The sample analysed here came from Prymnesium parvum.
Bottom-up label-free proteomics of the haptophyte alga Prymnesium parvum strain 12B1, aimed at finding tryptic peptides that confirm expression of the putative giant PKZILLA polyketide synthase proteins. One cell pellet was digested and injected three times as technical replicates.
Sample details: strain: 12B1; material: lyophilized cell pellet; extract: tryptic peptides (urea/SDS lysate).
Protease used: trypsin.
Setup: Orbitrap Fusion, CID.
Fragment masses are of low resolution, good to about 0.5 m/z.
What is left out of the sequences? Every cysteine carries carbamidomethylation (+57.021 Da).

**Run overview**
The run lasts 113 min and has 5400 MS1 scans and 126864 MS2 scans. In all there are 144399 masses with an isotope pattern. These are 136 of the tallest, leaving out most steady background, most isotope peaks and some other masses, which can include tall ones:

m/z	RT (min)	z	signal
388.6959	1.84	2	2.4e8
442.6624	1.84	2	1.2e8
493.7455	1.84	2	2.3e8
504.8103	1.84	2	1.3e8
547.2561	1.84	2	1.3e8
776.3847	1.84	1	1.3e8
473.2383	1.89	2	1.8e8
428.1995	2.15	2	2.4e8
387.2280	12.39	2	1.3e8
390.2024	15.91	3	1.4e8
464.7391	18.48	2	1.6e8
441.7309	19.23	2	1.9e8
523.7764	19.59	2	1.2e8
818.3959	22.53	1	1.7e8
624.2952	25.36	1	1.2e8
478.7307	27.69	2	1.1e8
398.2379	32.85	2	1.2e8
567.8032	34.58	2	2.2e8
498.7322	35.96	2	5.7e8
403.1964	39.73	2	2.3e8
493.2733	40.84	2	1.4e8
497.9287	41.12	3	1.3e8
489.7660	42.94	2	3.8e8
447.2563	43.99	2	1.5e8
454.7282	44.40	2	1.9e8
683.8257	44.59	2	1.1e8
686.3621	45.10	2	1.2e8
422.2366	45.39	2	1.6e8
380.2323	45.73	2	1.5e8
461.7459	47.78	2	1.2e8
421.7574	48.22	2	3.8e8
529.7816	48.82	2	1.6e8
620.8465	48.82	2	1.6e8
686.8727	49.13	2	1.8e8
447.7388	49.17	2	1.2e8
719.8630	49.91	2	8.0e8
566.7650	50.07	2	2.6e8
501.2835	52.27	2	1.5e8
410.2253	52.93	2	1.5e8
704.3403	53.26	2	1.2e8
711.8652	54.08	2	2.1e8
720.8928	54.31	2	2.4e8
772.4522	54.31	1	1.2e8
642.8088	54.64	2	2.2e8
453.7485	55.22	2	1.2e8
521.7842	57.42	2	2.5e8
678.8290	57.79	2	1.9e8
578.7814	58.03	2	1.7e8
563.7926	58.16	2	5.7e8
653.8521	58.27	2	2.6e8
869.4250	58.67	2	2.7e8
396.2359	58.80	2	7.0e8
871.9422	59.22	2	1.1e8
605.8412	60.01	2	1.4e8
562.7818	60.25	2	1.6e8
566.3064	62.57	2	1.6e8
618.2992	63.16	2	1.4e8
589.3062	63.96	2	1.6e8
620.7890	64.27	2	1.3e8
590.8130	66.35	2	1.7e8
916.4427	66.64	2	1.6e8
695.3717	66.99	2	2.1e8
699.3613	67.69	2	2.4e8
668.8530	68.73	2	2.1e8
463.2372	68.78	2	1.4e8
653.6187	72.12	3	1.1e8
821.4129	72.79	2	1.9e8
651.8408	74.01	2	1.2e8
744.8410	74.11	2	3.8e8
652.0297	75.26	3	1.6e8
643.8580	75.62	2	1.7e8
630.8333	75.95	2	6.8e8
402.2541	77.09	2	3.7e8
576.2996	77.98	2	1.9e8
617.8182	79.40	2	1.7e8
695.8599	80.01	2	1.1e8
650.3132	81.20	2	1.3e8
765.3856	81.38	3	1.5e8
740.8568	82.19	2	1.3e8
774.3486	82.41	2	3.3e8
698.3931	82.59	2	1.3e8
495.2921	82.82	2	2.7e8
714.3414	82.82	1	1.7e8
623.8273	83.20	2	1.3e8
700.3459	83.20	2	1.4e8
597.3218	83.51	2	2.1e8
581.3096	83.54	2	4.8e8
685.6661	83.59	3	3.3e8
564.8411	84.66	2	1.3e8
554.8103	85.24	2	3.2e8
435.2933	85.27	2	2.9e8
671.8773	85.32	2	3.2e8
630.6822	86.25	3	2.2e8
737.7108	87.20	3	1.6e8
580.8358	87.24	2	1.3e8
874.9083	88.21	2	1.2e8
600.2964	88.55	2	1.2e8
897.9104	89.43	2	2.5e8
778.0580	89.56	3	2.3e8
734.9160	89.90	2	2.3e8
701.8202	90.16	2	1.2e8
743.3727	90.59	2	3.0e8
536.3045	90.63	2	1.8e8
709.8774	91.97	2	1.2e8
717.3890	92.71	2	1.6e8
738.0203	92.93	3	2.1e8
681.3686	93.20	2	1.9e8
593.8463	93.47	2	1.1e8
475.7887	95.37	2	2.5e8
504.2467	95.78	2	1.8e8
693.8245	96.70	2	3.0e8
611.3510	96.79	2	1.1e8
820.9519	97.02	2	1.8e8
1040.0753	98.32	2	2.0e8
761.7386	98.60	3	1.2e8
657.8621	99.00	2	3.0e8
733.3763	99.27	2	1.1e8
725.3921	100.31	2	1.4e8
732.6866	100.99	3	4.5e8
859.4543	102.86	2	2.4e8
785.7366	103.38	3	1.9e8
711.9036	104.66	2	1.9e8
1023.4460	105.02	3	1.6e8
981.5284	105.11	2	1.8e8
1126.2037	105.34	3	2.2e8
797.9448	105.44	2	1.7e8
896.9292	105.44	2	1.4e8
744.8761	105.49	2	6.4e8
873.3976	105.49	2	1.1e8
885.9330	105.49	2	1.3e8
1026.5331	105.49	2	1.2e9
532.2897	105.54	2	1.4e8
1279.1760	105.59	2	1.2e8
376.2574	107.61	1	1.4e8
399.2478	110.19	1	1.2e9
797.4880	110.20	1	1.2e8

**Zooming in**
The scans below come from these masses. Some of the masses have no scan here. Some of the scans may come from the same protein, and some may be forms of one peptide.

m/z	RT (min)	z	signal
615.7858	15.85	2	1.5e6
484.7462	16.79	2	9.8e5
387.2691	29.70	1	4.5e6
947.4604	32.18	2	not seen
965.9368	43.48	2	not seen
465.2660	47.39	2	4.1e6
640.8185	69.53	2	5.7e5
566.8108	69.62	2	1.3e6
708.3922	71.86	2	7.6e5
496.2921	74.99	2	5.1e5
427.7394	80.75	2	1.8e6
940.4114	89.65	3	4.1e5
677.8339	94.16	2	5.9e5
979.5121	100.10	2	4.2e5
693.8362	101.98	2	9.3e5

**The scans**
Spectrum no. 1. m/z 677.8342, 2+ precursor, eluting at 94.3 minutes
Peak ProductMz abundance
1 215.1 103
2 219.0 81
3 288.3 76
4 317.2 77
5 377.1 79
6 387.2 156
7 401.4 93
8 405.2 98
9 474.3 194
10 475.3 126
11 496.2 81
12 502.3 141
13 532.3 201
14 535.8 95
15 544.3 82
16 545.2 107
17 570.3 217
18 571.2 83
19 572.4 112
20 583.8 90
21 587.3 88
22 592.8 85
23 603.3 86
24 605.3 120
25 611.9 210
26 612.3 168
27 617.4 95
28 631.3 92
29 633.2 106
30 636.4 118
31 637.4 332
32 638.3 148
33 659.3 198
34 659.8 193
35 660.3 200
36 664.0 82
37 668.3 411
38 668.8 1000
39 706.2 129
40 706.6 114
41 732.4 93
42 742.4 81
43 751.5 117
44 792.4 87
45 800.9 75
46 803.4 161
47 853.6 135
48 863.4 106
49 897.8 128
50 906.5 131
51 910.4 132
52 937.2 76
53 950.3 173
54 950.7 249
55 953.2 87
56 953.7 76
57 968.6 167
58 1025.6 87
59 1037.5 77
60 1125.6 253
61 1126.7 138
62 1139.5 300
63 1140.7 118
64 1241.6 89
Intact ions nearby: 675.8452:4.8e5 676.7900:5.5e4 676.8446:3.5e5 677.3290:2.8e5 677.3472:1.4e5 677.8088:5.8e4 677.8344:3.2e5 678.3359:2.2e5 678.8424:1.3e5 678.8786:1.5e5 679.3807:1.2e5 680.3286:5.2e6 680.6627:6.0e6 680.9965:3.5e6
Fragment ions: 288.3 -> y2 | 605.3 -> y5 | 706.6 -> y6 | 853.6 -> y7 | 1241.6 -> y11 | 502.3 -> b5 | 631.3 -> b6-H2O | 732.4 -> b7-H2O | 863.4 -> b8-H2O | 387.2 -> b4 or y3 | 474.3 -> y4 or a5 | 968.6 -> y8 or b9 | 668.8 -> precursor-H2O++
First choice: IGTDDFTMSVLR
Est. probability: 0.99
Protein: Uncharacterized protein (AB1Y20_016351, A0AB34ICG9)

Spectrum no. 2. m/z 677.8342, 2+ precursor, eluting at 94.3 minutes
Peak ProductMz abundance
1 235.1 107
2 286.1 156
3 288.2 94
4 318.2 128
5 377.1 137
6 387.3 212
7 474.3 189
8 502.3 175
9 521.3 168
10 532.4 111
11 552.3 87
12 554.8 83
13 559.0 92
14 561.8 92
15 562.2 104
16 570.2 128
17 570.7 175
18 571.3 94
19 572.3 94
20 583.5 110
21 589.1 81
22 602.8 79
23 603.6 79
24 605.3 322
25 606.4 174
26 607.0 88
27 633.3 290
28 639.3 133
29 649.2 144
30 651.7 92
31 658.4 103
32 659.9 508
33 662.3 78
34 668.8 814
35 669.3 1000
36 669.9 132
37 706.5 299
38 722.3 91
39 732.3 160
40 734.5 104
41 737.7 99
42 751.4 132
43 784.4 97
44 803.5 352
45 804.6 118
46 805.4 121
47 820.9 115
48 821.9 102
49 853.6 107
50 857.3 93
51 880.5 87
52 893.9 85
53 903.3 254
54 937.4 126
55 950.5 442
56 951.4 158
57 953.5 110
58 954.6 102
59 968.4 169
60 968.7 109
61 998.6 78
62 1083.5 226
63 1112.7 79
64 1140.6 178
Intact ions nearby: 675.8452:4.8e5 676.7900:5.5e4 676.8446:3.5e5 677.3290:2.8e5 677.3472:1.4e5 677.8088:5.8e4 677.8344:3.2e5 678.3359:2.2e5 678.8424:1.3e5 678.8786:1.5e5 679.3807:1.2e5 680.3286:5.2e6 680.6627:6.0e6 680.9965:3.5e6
The same precursor as scan 1 and at about the same time. Shared peaks include scan 1's b5, y2, y5, y6 and y7.
Fragment ions: 288.2 -> y2 | 474.3 -> y4 | 605.3 -> y5 | 706.5 -> y6 | 853.6 -> y7 | 1083.5 -> y9 | 502.3 -> b5 | 649.2 -> b6 | 968.4 -> b9 | 732.3 -> b7-H2O | 722.3 -> a7 | 387.3 -> y3 or b4 | 950.5 -> b9-H2O or y8-H2O | 669.3 -> precursor-H2O++
First choice: IGTDDFTMSVLR
Est. probability: 0.99
Protein: Uncharacterized protein (AB1Y20_016351, A0AB34ICG9)

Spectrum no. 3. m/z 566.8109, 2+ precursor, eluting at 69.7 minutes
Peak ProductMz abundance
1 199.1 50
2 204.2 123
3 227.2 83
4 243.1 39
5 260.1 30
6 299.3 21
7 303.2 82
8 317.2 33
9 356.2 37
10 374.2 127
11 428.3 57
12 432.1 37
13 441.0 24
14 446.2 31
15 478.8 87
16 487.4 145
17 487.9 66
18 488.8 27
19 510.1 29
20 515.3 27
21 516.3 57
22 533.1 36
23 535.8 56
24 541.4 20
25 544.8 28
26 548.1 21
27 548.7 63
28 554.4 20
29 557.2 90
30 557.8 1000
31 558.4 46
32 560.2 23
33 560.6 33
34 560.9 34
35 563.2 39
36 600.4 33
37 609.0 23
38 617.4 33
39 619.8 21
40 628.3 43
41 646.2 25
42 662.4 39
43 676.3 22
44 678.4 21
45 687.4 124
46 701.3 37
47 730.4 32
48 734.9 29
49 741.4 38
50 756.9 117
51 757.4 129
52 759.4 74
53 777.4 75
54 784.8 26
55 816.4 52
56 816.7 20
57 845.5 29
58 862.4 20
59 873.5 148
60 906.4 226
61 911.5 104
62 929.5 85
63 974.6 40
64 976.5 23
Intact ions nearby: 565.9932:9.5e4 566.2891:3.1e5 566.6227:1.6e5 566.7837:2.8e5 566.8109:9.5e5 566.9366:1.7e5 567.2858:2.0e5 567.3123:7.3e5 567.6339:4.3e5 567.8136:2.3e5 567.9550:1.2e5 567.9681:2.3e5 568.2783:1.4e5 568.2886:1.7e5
Fragment ions: 204.2 -> y2 | 374.2 -> y4 | 487.4 -> y5 | 600.4 -> y6 | 687.4 -> y7 | 873.5 -> y9 | 974.6 -> y10 | 260.1 -> b3 | 446.2 -> b5 | 533.1 -> b6 | 646.2 -> b7 | 759.4 -> b8 | 816.4 -> b9 | 929.5 -> b10 | 356.2 -> y4-H2O | 478.8 -> y10-H2O++ | 628.3 -> b7-H2O | 741.4 -> b8-H2O | 911.5 -> b10-H2O | 557.8 -> precursor-H2O++
First choice: TGTGESILGLGK
Est. probability: 0.99
Protein: BZIP domain-containing protein (AB1Y20_007769, A0AB34IST7)

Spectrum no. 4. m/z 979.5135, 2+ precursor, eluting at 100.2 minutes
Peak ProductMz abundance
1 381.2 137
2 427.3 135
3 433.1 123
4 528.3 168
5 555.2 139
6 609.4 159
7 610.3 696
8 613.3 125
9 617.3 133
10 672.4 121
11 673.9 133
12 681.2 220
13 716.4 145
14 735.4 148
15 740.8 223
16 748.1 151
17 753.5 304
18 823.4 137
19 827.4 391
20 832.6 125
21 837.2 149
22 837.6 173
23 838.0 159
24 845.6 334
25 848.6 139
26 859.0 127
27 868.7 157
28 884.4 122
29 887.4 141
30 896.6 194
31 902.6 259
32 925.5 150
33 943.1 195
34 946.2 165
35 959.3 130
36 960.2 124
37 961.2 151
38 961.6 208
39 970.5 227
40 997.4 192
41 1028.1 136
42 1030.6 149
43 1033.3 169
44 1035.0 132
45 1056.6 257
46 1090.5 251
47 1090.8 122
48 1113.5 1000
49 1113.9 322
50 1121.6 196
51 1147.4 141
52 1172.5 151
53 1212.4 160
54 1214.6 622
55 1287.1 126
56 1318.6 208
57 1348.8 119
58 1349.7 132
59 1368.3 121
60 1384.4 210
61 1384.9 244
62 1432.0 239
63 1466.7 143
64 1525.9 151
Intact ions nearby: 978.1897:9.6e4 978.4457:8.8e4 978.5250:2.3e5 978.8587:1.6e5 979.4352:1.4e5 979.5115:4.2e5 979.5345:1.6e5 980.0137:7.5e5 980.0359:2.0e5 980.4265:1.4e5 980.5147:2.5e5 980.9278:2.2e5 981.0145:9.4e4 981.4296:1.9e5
Fragment ions: 617.3 -> y6 | 1056.6 -> y10 | 1113.5 -> y11 | 1214.6 -> y12 | 1384.9 -> y14 | 845.6 -> b8 | 902.6 -> b9 | 1525.9 -> b15 | 613.3 -> b6-H2O | 827.4 -> b8-H2O | 716.4 -> a7 | 433.1 -> y4 or a4 | 970.5 -> precursor-H2O++
First choice: LSMELGLTGPQVDALSAQK
Est. probability: 0.90
Protein: BZIP domain-containing protein (AB1Y20_007769, A0AB34IST7)

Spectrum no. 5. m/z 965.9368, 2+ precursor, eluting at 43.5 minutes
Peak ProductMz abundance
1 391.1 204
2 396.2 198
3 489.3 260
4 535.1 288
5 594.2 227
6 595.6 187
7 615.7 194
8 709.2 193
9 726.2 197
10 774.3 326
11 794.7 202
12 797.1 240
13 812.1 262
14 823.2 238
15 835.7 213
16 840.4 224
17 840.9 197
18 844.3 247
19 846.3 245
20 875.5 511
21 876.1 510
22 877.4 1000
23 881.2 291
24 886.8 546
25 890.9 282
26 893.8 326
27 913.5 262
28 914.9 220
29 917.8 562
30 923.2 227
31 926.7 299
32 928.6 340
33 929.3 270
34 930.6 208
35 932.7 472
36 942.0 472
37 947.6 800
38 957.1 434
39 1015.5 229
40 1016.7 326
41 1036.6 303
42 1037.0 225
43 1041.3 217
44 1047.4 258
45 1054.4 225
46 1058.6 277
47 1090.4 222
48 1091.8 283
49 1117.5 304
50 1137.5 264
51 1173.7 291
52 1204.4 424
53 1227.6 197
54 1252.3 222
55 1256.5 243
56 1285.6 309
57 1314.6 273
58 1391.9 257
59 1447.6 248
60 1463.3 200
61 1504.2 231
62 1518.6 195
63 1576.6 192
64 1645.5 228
Fragment ions: 535.1 -> y5 | 877.4 -> y11 | 1090.4 -> y14 | 1204.4 -> y16 | 1576.6 -> y22 | 846.3 -> y23++ | 930.6 -> y25++ | 1054.4 -> b15 | 709.2 -> b10-H2O | 823.2 -> b12-H2O | 957.1 -> precursor-H2O++
First choice: APADGGGSGGGGGGVGGGGGGAAFAR
Est. probability: 0.90
Protein: DUF7796 domain-containing protein (AB1Y20_007667, A0AB34IYC1)

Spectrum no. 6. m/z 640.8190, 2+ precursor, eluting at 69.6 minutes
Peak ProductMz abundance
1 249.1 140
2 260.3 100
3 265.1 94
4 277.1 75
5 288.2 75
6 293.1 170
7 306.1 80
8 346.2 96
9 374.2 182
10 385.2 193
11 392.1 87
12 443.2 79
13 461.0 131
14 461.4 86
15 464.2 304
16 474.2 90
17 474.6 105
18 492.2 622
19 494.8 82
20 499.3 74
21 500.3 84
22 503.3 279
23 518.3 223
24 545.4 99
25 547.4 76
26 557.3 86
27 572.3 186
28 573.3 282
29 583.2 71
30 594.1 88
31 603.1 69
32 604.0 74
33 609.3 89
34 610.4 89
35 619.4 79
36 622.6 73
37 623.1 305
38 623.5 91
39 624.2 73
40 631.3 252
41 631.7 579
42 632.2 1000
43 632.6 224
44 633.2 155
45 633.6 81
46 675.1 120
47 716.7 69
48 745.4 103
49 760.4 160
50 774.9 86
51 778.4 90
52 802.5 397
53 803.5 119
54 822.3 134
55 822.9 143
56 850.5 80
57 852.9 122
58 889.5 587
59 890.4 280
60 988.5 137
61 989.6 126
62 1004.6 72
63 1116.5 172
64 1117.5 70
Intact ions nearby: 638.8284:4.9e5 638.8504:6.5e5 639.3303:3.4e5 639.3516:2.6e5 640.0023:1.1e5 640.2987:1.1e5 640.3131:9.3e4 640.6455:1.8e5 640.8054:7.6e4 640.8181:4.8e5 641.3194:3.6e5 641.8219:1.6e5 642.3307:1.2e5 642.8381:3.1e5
Fragment ions: 260.3 -> y2 | 503.3 -> y4 | 745.4 -> y6 | 802.5 -> y7 | 889.5 -> y8 | 988.5 -> y9 | 494.8 -> y9++ | 293.1 -> b2 | 392.1 -> b3 | 778.4 -> b7 | 374.2 -> b3-H2O | 518.3 -> b5-H2O | 631.3 -> b6-H2O | 760.4 -> b7-H2O | 1004.6 -> b9-NH3 | 1116.5 -> b10-H2O | 265.1 -> a2 | 631.7 -> precursor-H2O++ | 803.5 -> y7 iso1 | 890.4 -> y8 iso1
First choice: EYVSGLEDQIK
Est. probability: 0.99
Protein: BZIP domain-containing protein (AB1Y20_007769, A0AB34IST7)

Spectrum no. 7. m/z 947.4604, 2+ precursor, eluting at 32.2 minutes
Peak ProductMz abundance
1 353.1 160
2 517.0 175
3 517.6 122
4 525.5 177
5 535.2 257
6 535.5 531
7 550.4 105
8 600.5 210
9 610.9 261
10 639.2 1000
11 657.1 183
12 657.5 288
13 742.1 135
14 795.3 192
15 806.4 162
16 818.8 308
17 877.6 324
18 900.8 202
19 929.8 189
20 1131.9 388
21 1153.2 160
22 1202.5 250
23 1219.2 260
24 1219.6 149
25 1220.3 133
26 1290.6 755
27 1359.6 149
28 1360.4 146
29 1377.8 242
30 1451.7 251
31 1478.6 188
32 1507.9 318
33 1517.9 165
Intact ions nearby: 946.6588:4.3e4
Fragment ions: nothing assigned
First choice: no peptide assigned

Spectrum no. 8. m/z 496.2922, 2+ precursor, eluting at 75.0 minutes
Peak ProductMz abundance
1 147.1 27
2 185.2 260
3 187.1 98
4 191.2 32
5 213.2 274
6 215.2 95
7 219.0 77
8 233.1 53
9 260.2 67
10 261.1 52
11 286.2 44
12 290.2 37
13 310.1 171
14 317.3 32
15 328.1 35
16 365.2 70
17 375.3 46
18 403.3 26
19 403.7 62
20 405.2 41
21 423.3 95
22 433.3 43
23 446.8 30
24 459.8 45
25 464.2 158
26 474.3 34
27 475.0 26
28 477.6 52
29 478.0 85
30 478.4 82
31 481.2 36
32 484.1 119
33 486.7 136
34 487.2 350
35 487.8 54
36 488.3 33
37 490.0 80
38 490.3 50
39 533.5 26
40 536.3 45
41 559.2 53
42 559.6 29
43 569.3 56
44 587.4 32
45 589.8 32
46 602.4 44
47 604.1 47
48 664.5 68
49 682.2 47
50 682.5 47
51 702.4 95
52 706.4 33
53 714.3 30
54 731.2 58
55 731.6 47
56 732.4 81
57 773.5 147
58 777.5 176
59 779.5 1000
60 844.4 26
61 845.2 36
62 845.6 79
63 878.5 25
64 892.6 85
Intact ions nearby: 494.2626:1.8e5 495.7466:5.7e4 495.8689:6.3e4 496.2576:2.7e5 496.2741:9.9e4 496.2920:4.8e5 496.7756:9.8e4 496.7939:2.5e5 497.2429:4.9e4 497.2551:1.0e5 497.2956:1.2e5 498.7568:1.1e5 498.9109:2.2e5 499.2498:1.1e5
Fragment ions: 147.1 -> y1 | 423.3 -> y3 | 536.3 -> y4 | 779.5 -> y6 | 892.6 -> y7 | 446.8 -> y7++ | 213.2 -> b2 | 569.3 -> b5 | 682.5 -> b6 | 845.6 -> b7 | 185.2 -> a2 | 310.1 -> y2 or b3-H2O | 487.2 -> precursor-H2O++
First choice: VLDQLLYK
Est. probability: 0.99
Protein: Glucuronate isomerase (AB1Y20_017835, A0AB34JLC8)

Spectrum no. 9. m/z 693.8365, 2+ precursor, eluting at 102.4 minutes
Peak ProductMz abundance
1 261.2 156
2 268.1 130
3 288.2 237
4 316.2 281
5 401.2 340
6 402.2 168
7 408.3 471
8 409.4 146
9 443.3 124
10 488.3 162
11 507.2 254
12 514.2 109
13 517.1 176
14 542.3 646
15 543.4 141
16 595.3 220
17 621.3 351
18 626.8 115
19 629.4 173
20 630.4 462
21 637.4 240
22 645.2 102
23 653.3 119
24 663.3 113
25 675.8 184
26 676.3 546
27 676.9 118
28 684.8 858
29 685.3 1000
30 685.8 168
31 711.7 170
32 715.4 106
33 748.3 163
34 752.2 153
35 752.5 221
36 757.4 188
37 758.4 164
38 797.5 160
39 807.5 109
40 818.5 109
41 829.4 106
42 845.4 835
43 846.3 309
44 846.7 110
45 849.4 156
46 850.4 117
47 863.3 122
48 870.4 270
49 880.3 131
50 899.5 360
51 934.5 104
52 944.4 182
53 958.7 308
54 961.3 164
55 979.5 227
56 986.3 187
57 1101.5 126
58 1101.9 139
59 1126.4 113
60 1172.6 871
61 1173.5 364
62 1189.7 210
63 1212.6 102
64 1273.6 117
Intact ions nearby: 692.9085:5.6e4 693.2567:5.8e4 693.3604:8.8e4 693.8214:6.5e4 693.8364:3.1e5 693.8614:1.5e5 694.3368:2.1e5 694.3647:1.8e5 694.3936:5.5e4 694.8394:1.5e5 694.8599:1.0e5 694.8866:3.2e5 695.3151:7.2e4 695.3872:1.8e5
Fragment ions: 261.2 -> y2 | 408.3 -> y3 | 507.2 -> y4 | 621.3 -> y5 | 752.5 -> y6 | 899.5 -> y7 | 986.3 -> y8 | 1101.5 -> y9 | 1172.6 -> y10 | 1273.6 -> y11 | 637.4 -> y11++ | 401.2 -> b4 | 488.3 -> b5 | 880.3 -> b8 | 979.5 -> b9 | 1126.4 -> b10 | 268.1 -> b3-H2O | 748.3 -> b7-H2O | 863.3 -> b8-NH3 | 685.3 -> precursor-H2O++ | 409.4 -> y3 iso1 | 1173.5 -> y10 iso1
First choice: ITADSFMNVFNK
Est. probability: 0.99
Protein: Uncharacterized protein (AB1Y20_016351, A0AB34ICG9)

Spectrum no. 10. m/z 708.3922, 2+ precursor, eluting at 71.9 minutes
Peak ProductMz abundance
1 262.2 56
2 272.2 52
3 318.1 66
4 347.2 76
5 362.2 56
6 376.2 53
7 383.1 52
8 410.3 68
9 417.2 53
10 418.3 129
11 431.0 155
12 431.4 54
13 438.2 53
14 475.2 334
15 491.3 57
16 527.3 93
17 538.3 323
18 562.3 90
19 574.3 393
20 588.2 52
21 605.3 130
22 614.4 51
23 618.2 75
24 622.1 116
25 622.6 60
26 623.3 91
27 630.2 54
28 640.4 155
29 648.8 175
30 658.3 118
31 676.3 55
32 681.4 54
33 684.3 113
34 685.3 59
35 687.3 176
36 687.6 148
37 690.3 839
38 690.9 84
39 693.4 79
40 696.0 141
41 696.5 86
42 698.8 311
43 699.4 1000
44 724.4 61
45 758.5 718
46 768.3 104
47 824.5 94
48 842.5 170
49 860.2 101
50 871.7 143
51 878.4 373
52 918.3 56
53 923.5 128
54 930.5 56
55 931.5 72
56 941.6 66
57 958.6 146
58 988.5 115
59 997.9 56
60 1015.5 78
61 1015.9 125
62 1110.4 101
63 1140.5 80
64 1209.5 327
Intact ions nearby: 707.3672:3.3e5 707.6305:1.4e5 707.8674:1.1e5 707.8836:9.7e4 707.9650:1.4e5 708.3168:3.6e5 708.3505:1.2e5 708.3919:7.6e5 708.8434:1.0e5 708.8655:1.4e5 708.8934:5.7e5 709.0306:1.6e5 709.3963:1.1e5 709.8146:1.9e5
Fragment ions: 347.2 -> y3 | 475.2 -> y4 | 574.3 -> y5 | 687.3 -> y6 | 758.5 -> y7 | 871.7 -> y8 | 958.6 -> y9 | 1015.5 -> y10 | 272.2 -> b3 | 658.3 -> b7 | 842.5 -> b9 | 1140.5 -> b12 | 383.1 -> b4-H2O | 527.3 -> b6-H2O | 640.4 -> b7-H2O | 824.5 -> b9-H2O | 923.5 -> b10-H2O | 699.4 -> precursor-H2O++
First choice: IGTEGSIALVQATR
Est. probability: 0.99
Protein: Hemolysin III (AB1Y20_000183, A0AB34K7S0)

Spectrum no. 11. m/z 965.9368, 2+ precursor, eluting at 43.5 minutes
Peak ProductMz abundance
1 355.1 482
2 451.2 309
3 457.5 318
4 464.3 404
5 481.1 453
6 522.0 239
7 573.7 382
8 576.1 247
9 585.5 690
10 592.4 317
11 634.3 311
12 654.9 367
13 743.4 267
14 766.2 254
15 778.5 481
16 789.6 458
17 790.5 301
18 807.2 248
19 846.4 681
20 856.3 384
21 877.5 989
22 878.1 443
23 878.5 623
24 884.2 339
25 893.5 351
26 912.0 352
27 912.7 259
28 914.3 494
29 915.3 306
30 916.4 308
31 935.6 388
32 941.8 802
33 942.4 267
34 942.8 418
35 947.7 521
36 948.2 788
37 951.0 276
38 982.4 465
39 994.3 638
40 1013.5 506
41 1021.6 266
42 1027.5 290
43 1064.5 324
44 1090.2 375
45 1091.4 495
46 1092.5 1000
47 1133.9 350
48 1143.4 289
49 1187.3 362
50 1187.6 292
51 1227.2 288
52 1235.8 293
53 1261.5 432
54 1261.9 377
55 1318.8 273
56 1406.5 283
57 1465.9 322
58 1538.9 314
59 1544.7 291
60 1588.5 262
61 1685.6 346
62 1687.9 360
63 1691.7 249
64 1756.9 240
Fragment ions: 464.3 -> y4 | 592.4 -> y6 | 877.5 -> y11 | 1261.5 -> y17 | 1318.8 -> y18 | 1691.7 -> y23 | 846.4 -> y23++ | 355.1 -> b4 | 1538.9 -> b23 | 1685.6 -> b24 | 1756.9 -> b25 | 1187.6 -> y16-NH3 | 451.2 -> b6-H2O | 766.2 -> b11-H2O
First choice: APADGGGSGGGGGGVGGGGGGAAFAR
Est. probability: 0.90
Protein: DUF7796 domain-containing protein (AB1Y20_007667, A0AB34IYC1)

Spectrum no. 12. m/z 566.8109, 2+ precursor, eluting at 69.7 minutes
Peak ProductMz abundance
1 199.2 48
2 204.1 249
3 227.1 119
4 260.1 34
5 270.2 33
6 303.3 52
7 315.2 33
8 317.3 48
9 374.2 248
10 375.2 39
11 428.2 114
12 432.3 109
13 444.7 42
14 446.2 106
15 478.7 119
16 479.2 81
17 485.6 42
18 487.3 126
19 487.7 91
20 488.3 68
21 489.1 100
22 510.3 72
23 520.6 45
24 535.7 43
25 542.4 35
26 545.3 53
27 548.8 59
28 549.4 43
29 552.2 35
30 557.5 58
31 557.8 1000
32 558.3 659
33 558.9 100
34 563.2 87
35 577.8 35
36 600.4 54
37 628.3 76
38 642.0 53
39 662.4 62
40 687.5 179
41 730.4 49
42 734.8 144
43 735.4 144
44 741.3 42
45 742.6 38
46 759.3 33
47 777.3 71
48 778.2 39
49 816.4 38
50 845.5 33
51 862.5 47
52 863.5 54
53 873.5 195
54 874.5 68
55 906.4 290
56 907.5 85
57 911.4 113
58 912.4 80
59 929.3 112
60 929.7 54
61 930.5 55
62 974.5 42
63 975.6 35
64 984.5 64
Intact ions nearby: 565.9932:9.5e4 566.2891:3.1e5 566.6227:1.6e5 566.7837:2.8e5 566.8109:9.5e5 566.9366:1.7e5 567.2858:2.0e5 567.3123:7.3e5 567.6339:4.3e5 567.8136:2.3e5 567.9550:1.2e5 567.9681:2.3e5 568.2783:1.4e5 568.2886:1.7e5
Same precursor as scan 3 and at about the same time. Recurring here: that scan's b8, y2, y4, y5, y6, y7, y9 and y10.
Fragment ions: 204.1 -> y2 | 317.3 -> y3 | 374.2 -> y4 | 487.3 -> y5 | 600.4 -> y6 | 687.5 -> y7 | 873.5 -> y9 | 974.5 -> y10 | 487.7 -> y10++ | 260.1 -> b3 | 446.2 -> b5 | 759.3 -> b8 | 628.3 -> b7-H2O | 741.3 -> b8-H2O | 911.4 -> b10-H2O | 428.2 -> b5-H2O or y9-H2O++ | 557.8 -> precursor-H2O++ | 375.2 -> y4 iso1 | 874.5 -> y9 iso1 | 912.4 -> b10-H2O iso1
First choice: TGTGESILGLGK
Est. probability: 0.99
Protein: BZIP domain-containing protein (AB1Y20_007769, A0AB34IST7)

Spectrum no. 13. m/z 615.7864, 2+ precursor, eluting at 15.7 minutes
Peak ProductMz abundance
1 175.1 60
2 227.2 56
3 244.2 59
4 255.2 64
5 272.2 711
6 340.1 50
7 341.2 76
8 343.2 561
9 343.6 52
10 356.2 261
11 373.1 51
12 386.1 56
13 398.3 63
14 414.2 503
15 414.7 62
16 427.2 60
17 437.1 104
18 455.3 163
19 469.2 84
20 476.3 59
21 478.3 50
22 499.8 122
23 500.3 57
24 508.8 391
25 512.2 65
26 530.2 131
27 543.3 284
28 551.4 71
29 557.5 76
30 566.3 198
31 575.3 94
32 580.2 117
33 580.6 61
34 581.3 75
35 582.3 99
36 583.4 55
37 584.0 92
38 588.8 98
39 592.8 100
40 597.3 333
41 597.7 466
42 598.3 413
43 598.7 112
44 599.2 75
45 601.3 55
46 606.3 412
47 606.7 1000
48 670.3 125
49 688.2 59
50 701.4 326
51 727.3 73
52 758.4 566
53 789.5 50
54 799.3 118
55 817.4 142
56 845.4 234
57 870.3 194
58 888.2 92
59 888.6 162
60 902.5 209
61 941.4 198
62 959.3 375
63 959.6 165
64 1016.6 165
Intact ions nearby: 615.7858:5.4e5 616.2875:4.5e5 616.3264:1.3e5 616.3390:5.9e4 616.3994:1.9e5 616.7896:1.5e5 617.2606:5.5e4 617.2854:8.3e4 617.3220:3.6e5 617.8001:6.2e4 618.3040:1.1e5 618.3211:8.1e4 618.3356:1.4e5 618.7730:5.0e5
Fragment ions: 175.1 -> y1 | 343.2 -> y3 | 414.2 -> y4 | 543.3 -> y5 | 701.4 -> y7 | 758.4 -> y8 | 845.4 -> y9 | 902.5 -> y10 | 1016.6 -> y12 | 508.8 -> y12++ | 566.3 -> y13++ | 386.1 -> b5 | 530.2 -> b7 | 688.2 -> b9 | 817.4 -> b10 | 255.2 -> y2-NH3 | 499.8 -> y12-H2O++ | 455.3 -> b6-H2O | 512.2 -> b7-H2O | 670.3 -> b9-H2O | 799.3 -> b10-H2O | 870.3 -> b11-H2O | 941.4 -> b12-H2O | 244.2 -> a3 | 272.2 -> y2 or b3 | 959.3 -> y11 or b12 | 606.7 -> precursor-H2O++
First choice: VDGGGSGSAEAAPR
Est. probability: 0.99
Protein: BZIP domain-containing protein (AB1Y20_007769, A0AB34IST7)

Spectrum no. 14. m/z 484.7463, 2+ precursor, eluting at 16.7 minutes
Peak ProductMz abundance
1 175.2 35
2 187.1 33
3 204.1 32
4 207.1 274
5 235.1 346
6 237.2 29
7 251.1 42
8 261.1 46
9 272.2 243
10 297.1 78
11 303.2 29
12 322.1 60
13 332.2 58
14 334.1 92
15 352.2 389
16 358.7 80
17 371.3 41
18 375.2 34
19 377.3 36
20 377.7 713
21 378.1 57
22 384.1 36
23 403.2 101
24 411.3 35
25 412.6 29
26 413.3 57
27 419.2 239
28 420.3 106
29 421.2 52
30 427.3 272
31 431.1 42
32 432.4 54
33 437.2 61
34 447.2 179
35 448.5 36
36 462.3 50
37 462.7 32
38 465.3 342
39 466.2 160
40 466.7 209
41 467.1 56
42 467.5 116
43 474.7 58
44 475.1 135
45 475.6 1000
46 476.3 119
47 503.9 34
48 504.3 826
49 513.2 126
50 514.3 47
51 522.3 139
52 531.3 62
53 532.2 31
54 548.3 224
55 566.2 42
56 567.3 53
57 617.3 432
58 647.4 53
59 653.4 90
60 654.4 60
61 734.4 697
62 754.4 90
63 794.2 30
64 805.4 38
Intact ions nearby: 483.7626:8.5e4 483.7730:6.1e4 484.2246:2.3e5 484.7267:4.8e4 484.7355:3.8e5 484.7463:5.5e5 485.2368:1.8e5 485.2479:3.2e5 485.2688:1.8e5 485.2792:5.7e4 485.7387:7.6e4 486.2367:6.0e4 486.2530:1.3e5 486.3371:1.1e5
Fragment ions: 175.2 -> y1 | 303.2 -> y3 | 504.3 -> y6 | 617.3 -> y7 | 754.4 -> y8 | 377.7 -> y8++ | 427.3 -> y9++ | 352.2 -> b3 | 465.3 -> b4 | 522.3 -> b5 | 334.1 -> b3-H2O | 187.1 -> a2 | 437.2 -> a4 | 447.2 -> y5 or b4-H2O | 475.6 -> precursor-H2O++
First choice: DVHLGGSGAR
Est. probability: 0.99
Protein: Thioredoxin domain-containing protein (AB1Y20_009845, A0AB34K548)

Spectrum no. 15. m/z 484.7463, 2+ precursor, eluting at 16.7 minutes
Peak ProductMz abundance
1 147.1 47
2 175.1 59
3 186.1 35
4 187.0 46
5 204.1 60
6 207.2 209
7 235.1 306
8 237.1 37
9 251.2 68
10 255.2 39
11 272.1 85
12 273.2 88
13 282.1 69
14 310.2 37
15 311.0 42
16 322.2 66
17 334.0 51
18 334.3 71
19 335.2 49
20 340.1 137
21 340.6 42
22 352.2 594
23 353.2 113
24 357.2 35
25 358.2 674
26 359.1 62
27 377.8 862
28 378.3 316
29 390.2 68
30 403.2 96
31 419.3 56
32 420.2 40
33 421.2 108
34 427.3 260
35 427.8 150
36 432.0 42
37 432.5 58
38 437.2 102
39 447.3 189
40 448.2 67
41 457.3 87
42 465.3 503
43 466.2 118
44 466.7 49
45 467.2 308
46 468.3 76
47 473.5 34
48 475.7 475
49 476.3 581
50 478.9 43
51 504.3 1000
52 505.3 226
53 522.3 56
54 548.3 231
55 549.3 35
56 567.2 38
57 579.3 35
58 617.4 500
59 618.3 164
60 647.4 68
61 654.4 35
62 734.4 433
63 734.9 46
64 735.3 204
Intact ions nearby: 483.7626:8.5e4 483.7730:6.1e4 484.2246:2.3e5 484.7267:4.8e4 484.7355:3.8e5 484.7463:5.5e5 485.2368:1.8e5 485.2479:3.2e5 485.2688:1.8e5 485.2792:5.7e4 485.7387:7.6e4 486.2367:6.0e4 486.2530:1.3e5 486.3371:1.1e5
Same precursor as scan 14 and at about the same time. Shared peaks include scan 14's b3, b4, b5, y1, y6, y7, y8++ and y9++.
Fragment ions: 175.1 -> y1 | 390.2 -> y4 | 504.3 -> y6 | 617.4 -> y7 | 377.8 -> y8++ | 427.3 -> y9++ | 352.2 -> b3 | 465.3 -> b4 | 522.3 -> b5 | 579.3 -> b6 | 334.3 -> b3-H2O | 447.3 -> y5 or b4-H2O | 475.7 -> precursor-H2O++ | 353.2 -> b3 iso1 | 466.2 -> b4 iso1 | 505.3 -> y6 iso1 | 618.3 -> y7 iso1
First choice: DVHLGGSGAR
Est. probability: 0.99
Protein: Thioredoxin domain-containing protein (AB1Y20_009845, A0AB34K548)

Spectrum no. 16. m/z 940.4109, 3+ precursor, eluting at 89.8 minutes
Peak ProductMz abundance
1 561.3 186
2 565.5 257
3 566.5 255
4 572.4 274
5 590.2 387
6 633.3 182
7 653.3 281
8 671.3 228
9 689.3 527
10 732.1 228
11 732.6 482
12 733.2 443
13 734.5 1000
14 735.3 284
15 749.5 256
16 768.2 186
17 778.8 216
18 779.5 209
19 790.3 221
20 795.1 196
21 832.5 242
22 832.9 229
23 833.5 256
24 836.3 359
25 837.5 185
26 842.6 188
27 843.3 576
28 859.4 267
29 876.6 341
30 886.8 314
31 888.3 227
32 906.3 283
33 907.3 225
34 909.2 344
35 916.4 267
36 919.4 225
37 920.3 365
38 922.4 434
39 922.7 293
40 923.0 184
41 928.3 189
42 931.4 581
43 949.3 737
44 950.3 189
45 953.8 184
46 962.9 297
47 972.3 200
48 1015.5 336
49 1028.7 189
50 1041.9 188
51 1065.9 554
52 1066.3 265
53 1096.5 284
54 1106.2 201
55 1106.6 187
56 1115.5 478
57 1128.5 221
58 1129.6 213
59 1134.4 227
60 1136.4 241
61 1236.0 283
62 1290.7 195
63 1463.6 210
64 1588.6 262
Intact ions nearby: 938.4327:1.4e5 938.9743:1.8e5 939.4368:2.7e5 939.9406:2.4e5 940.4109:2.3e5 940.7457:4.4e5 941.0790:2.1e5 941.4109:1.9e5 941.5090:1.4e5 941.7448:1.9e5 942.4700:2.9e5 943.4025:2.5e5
Fragment ions: nothing assigned
First choice: no peptide assigned

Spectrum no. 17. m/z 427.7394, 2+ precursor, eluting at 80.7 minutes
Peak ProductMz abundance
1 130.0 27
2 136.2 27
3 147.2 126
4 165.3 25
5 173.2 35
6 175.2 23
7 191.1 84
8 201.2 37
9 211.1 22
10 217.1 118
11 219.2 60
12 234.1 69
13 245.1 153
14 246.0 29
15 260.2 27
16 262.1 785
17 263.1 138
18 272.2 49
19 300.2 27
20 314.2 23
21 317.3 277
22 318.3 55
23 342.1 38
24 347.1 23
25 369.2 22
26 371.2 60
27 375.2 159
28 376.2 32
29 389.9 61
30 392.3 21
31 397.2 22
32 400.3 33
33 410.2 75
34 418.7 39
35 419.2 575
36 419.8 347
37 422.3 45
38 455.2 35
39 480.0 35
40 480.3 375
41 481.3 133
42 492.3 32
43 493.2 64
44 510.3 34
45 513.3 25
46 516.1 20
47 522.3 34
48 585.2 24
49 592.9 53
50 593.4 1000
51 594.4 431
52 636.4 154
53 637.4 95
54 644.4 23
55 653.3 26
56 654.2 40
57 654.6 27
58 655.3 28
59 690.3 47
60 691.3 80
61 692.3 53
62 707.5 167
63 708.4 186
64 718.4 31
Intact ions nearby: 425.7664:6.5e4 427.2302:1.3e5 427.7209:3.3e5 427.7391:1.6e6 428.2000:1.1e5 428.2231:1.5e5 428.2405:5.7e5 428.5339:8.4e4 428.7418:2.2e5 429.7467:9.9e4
Fragment ions: 147.2 -> y1 | 260.2 -> y2 | 317.3 -> y3 | 480.3 -> y4 | 593.4 -> y5 | 707.5 -> y6 | 262.1 -> b2 | 375.2 -> b3 | 708.4 -> b6 | 300.2 -> y3-NH3 | 245.1 -> b2-NH3 | 691.3 -> b6-NH3 | 419.2 -> precursor-H2O++ | 136.2 -> immonium Y | 376.2 -> b3 iso1 | 481.3 -> y4 iso1 | 594.4 -> y5 iso1
First choice: FNLYGLK
Est. probability: 0.99
Protein: Casein kinase II subunit beta (AB1Y20_006212, A0AB34J247)

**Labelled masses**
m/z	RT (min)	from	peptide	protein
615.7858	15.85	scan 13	VDGGGSGSAEAAPR	BZIP domain-containing protein (A0AB34IST7)
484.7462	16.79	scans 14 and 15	DVHLGGSGAR	Thioredoxin domain-containing protein (A0AB34K548)
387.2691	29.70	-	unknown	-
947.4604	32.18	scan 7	unknown	-
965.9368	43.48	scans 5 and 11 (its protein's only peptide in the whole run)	APADGGGSGGGGGGVGGGGGGAAFAR	DUF7796 domain-containing protein (A0AB34IYC1) (rests on one peptide)
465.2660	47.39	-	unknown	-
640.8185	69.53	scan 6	EYVSGLEDQIK	BZIP domain-containing protein (A0AB34IST7)
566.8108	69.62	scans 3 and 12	TGTGESILGLGK	BZIP domain-containing protein (A0AB34IST7)
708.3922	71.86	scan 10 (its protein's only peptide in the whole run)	IGTEGSIALVQATR	Hemolysin III (A0AB34K7S0) (rests on one peptide)
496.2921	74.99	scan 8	VLDQLLYK	Glucuronate isomerase (A0AB34JLC8)
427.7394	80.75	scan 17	FNLYGLK	Casein kinase II subunit beta (A0AB34J247)
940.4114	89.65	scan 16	unknown	-
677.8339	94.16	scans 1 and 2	IGTDDFTMSVLR	Uncharacterized protein (A0AB34ICG9)
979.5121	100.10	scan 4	LSMELGLTGPQVDALSAQK	BZIP domain-containing protein (A0AB34IST7)
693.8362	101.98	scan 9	ITADSFMNVFNK	Uncharacterized protein (A0AB34ICG9)

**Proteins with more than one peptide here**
- Scans 1, 2 and 9: 2 peptides of Uncharacterized protein (AB1Y20_016351, A0AB34ICG9). These scans cover residues 193-204 and 311-322 of its 331 residues.
- Scans 3, 4, 6, 12 and 13: 4 peptides of BZIP domain-containing protein (AB1Y20_007769, A0AB34IST7). These scans cover residues 152-162, 179-192, 293-304 and 407-425 of its 496 residues.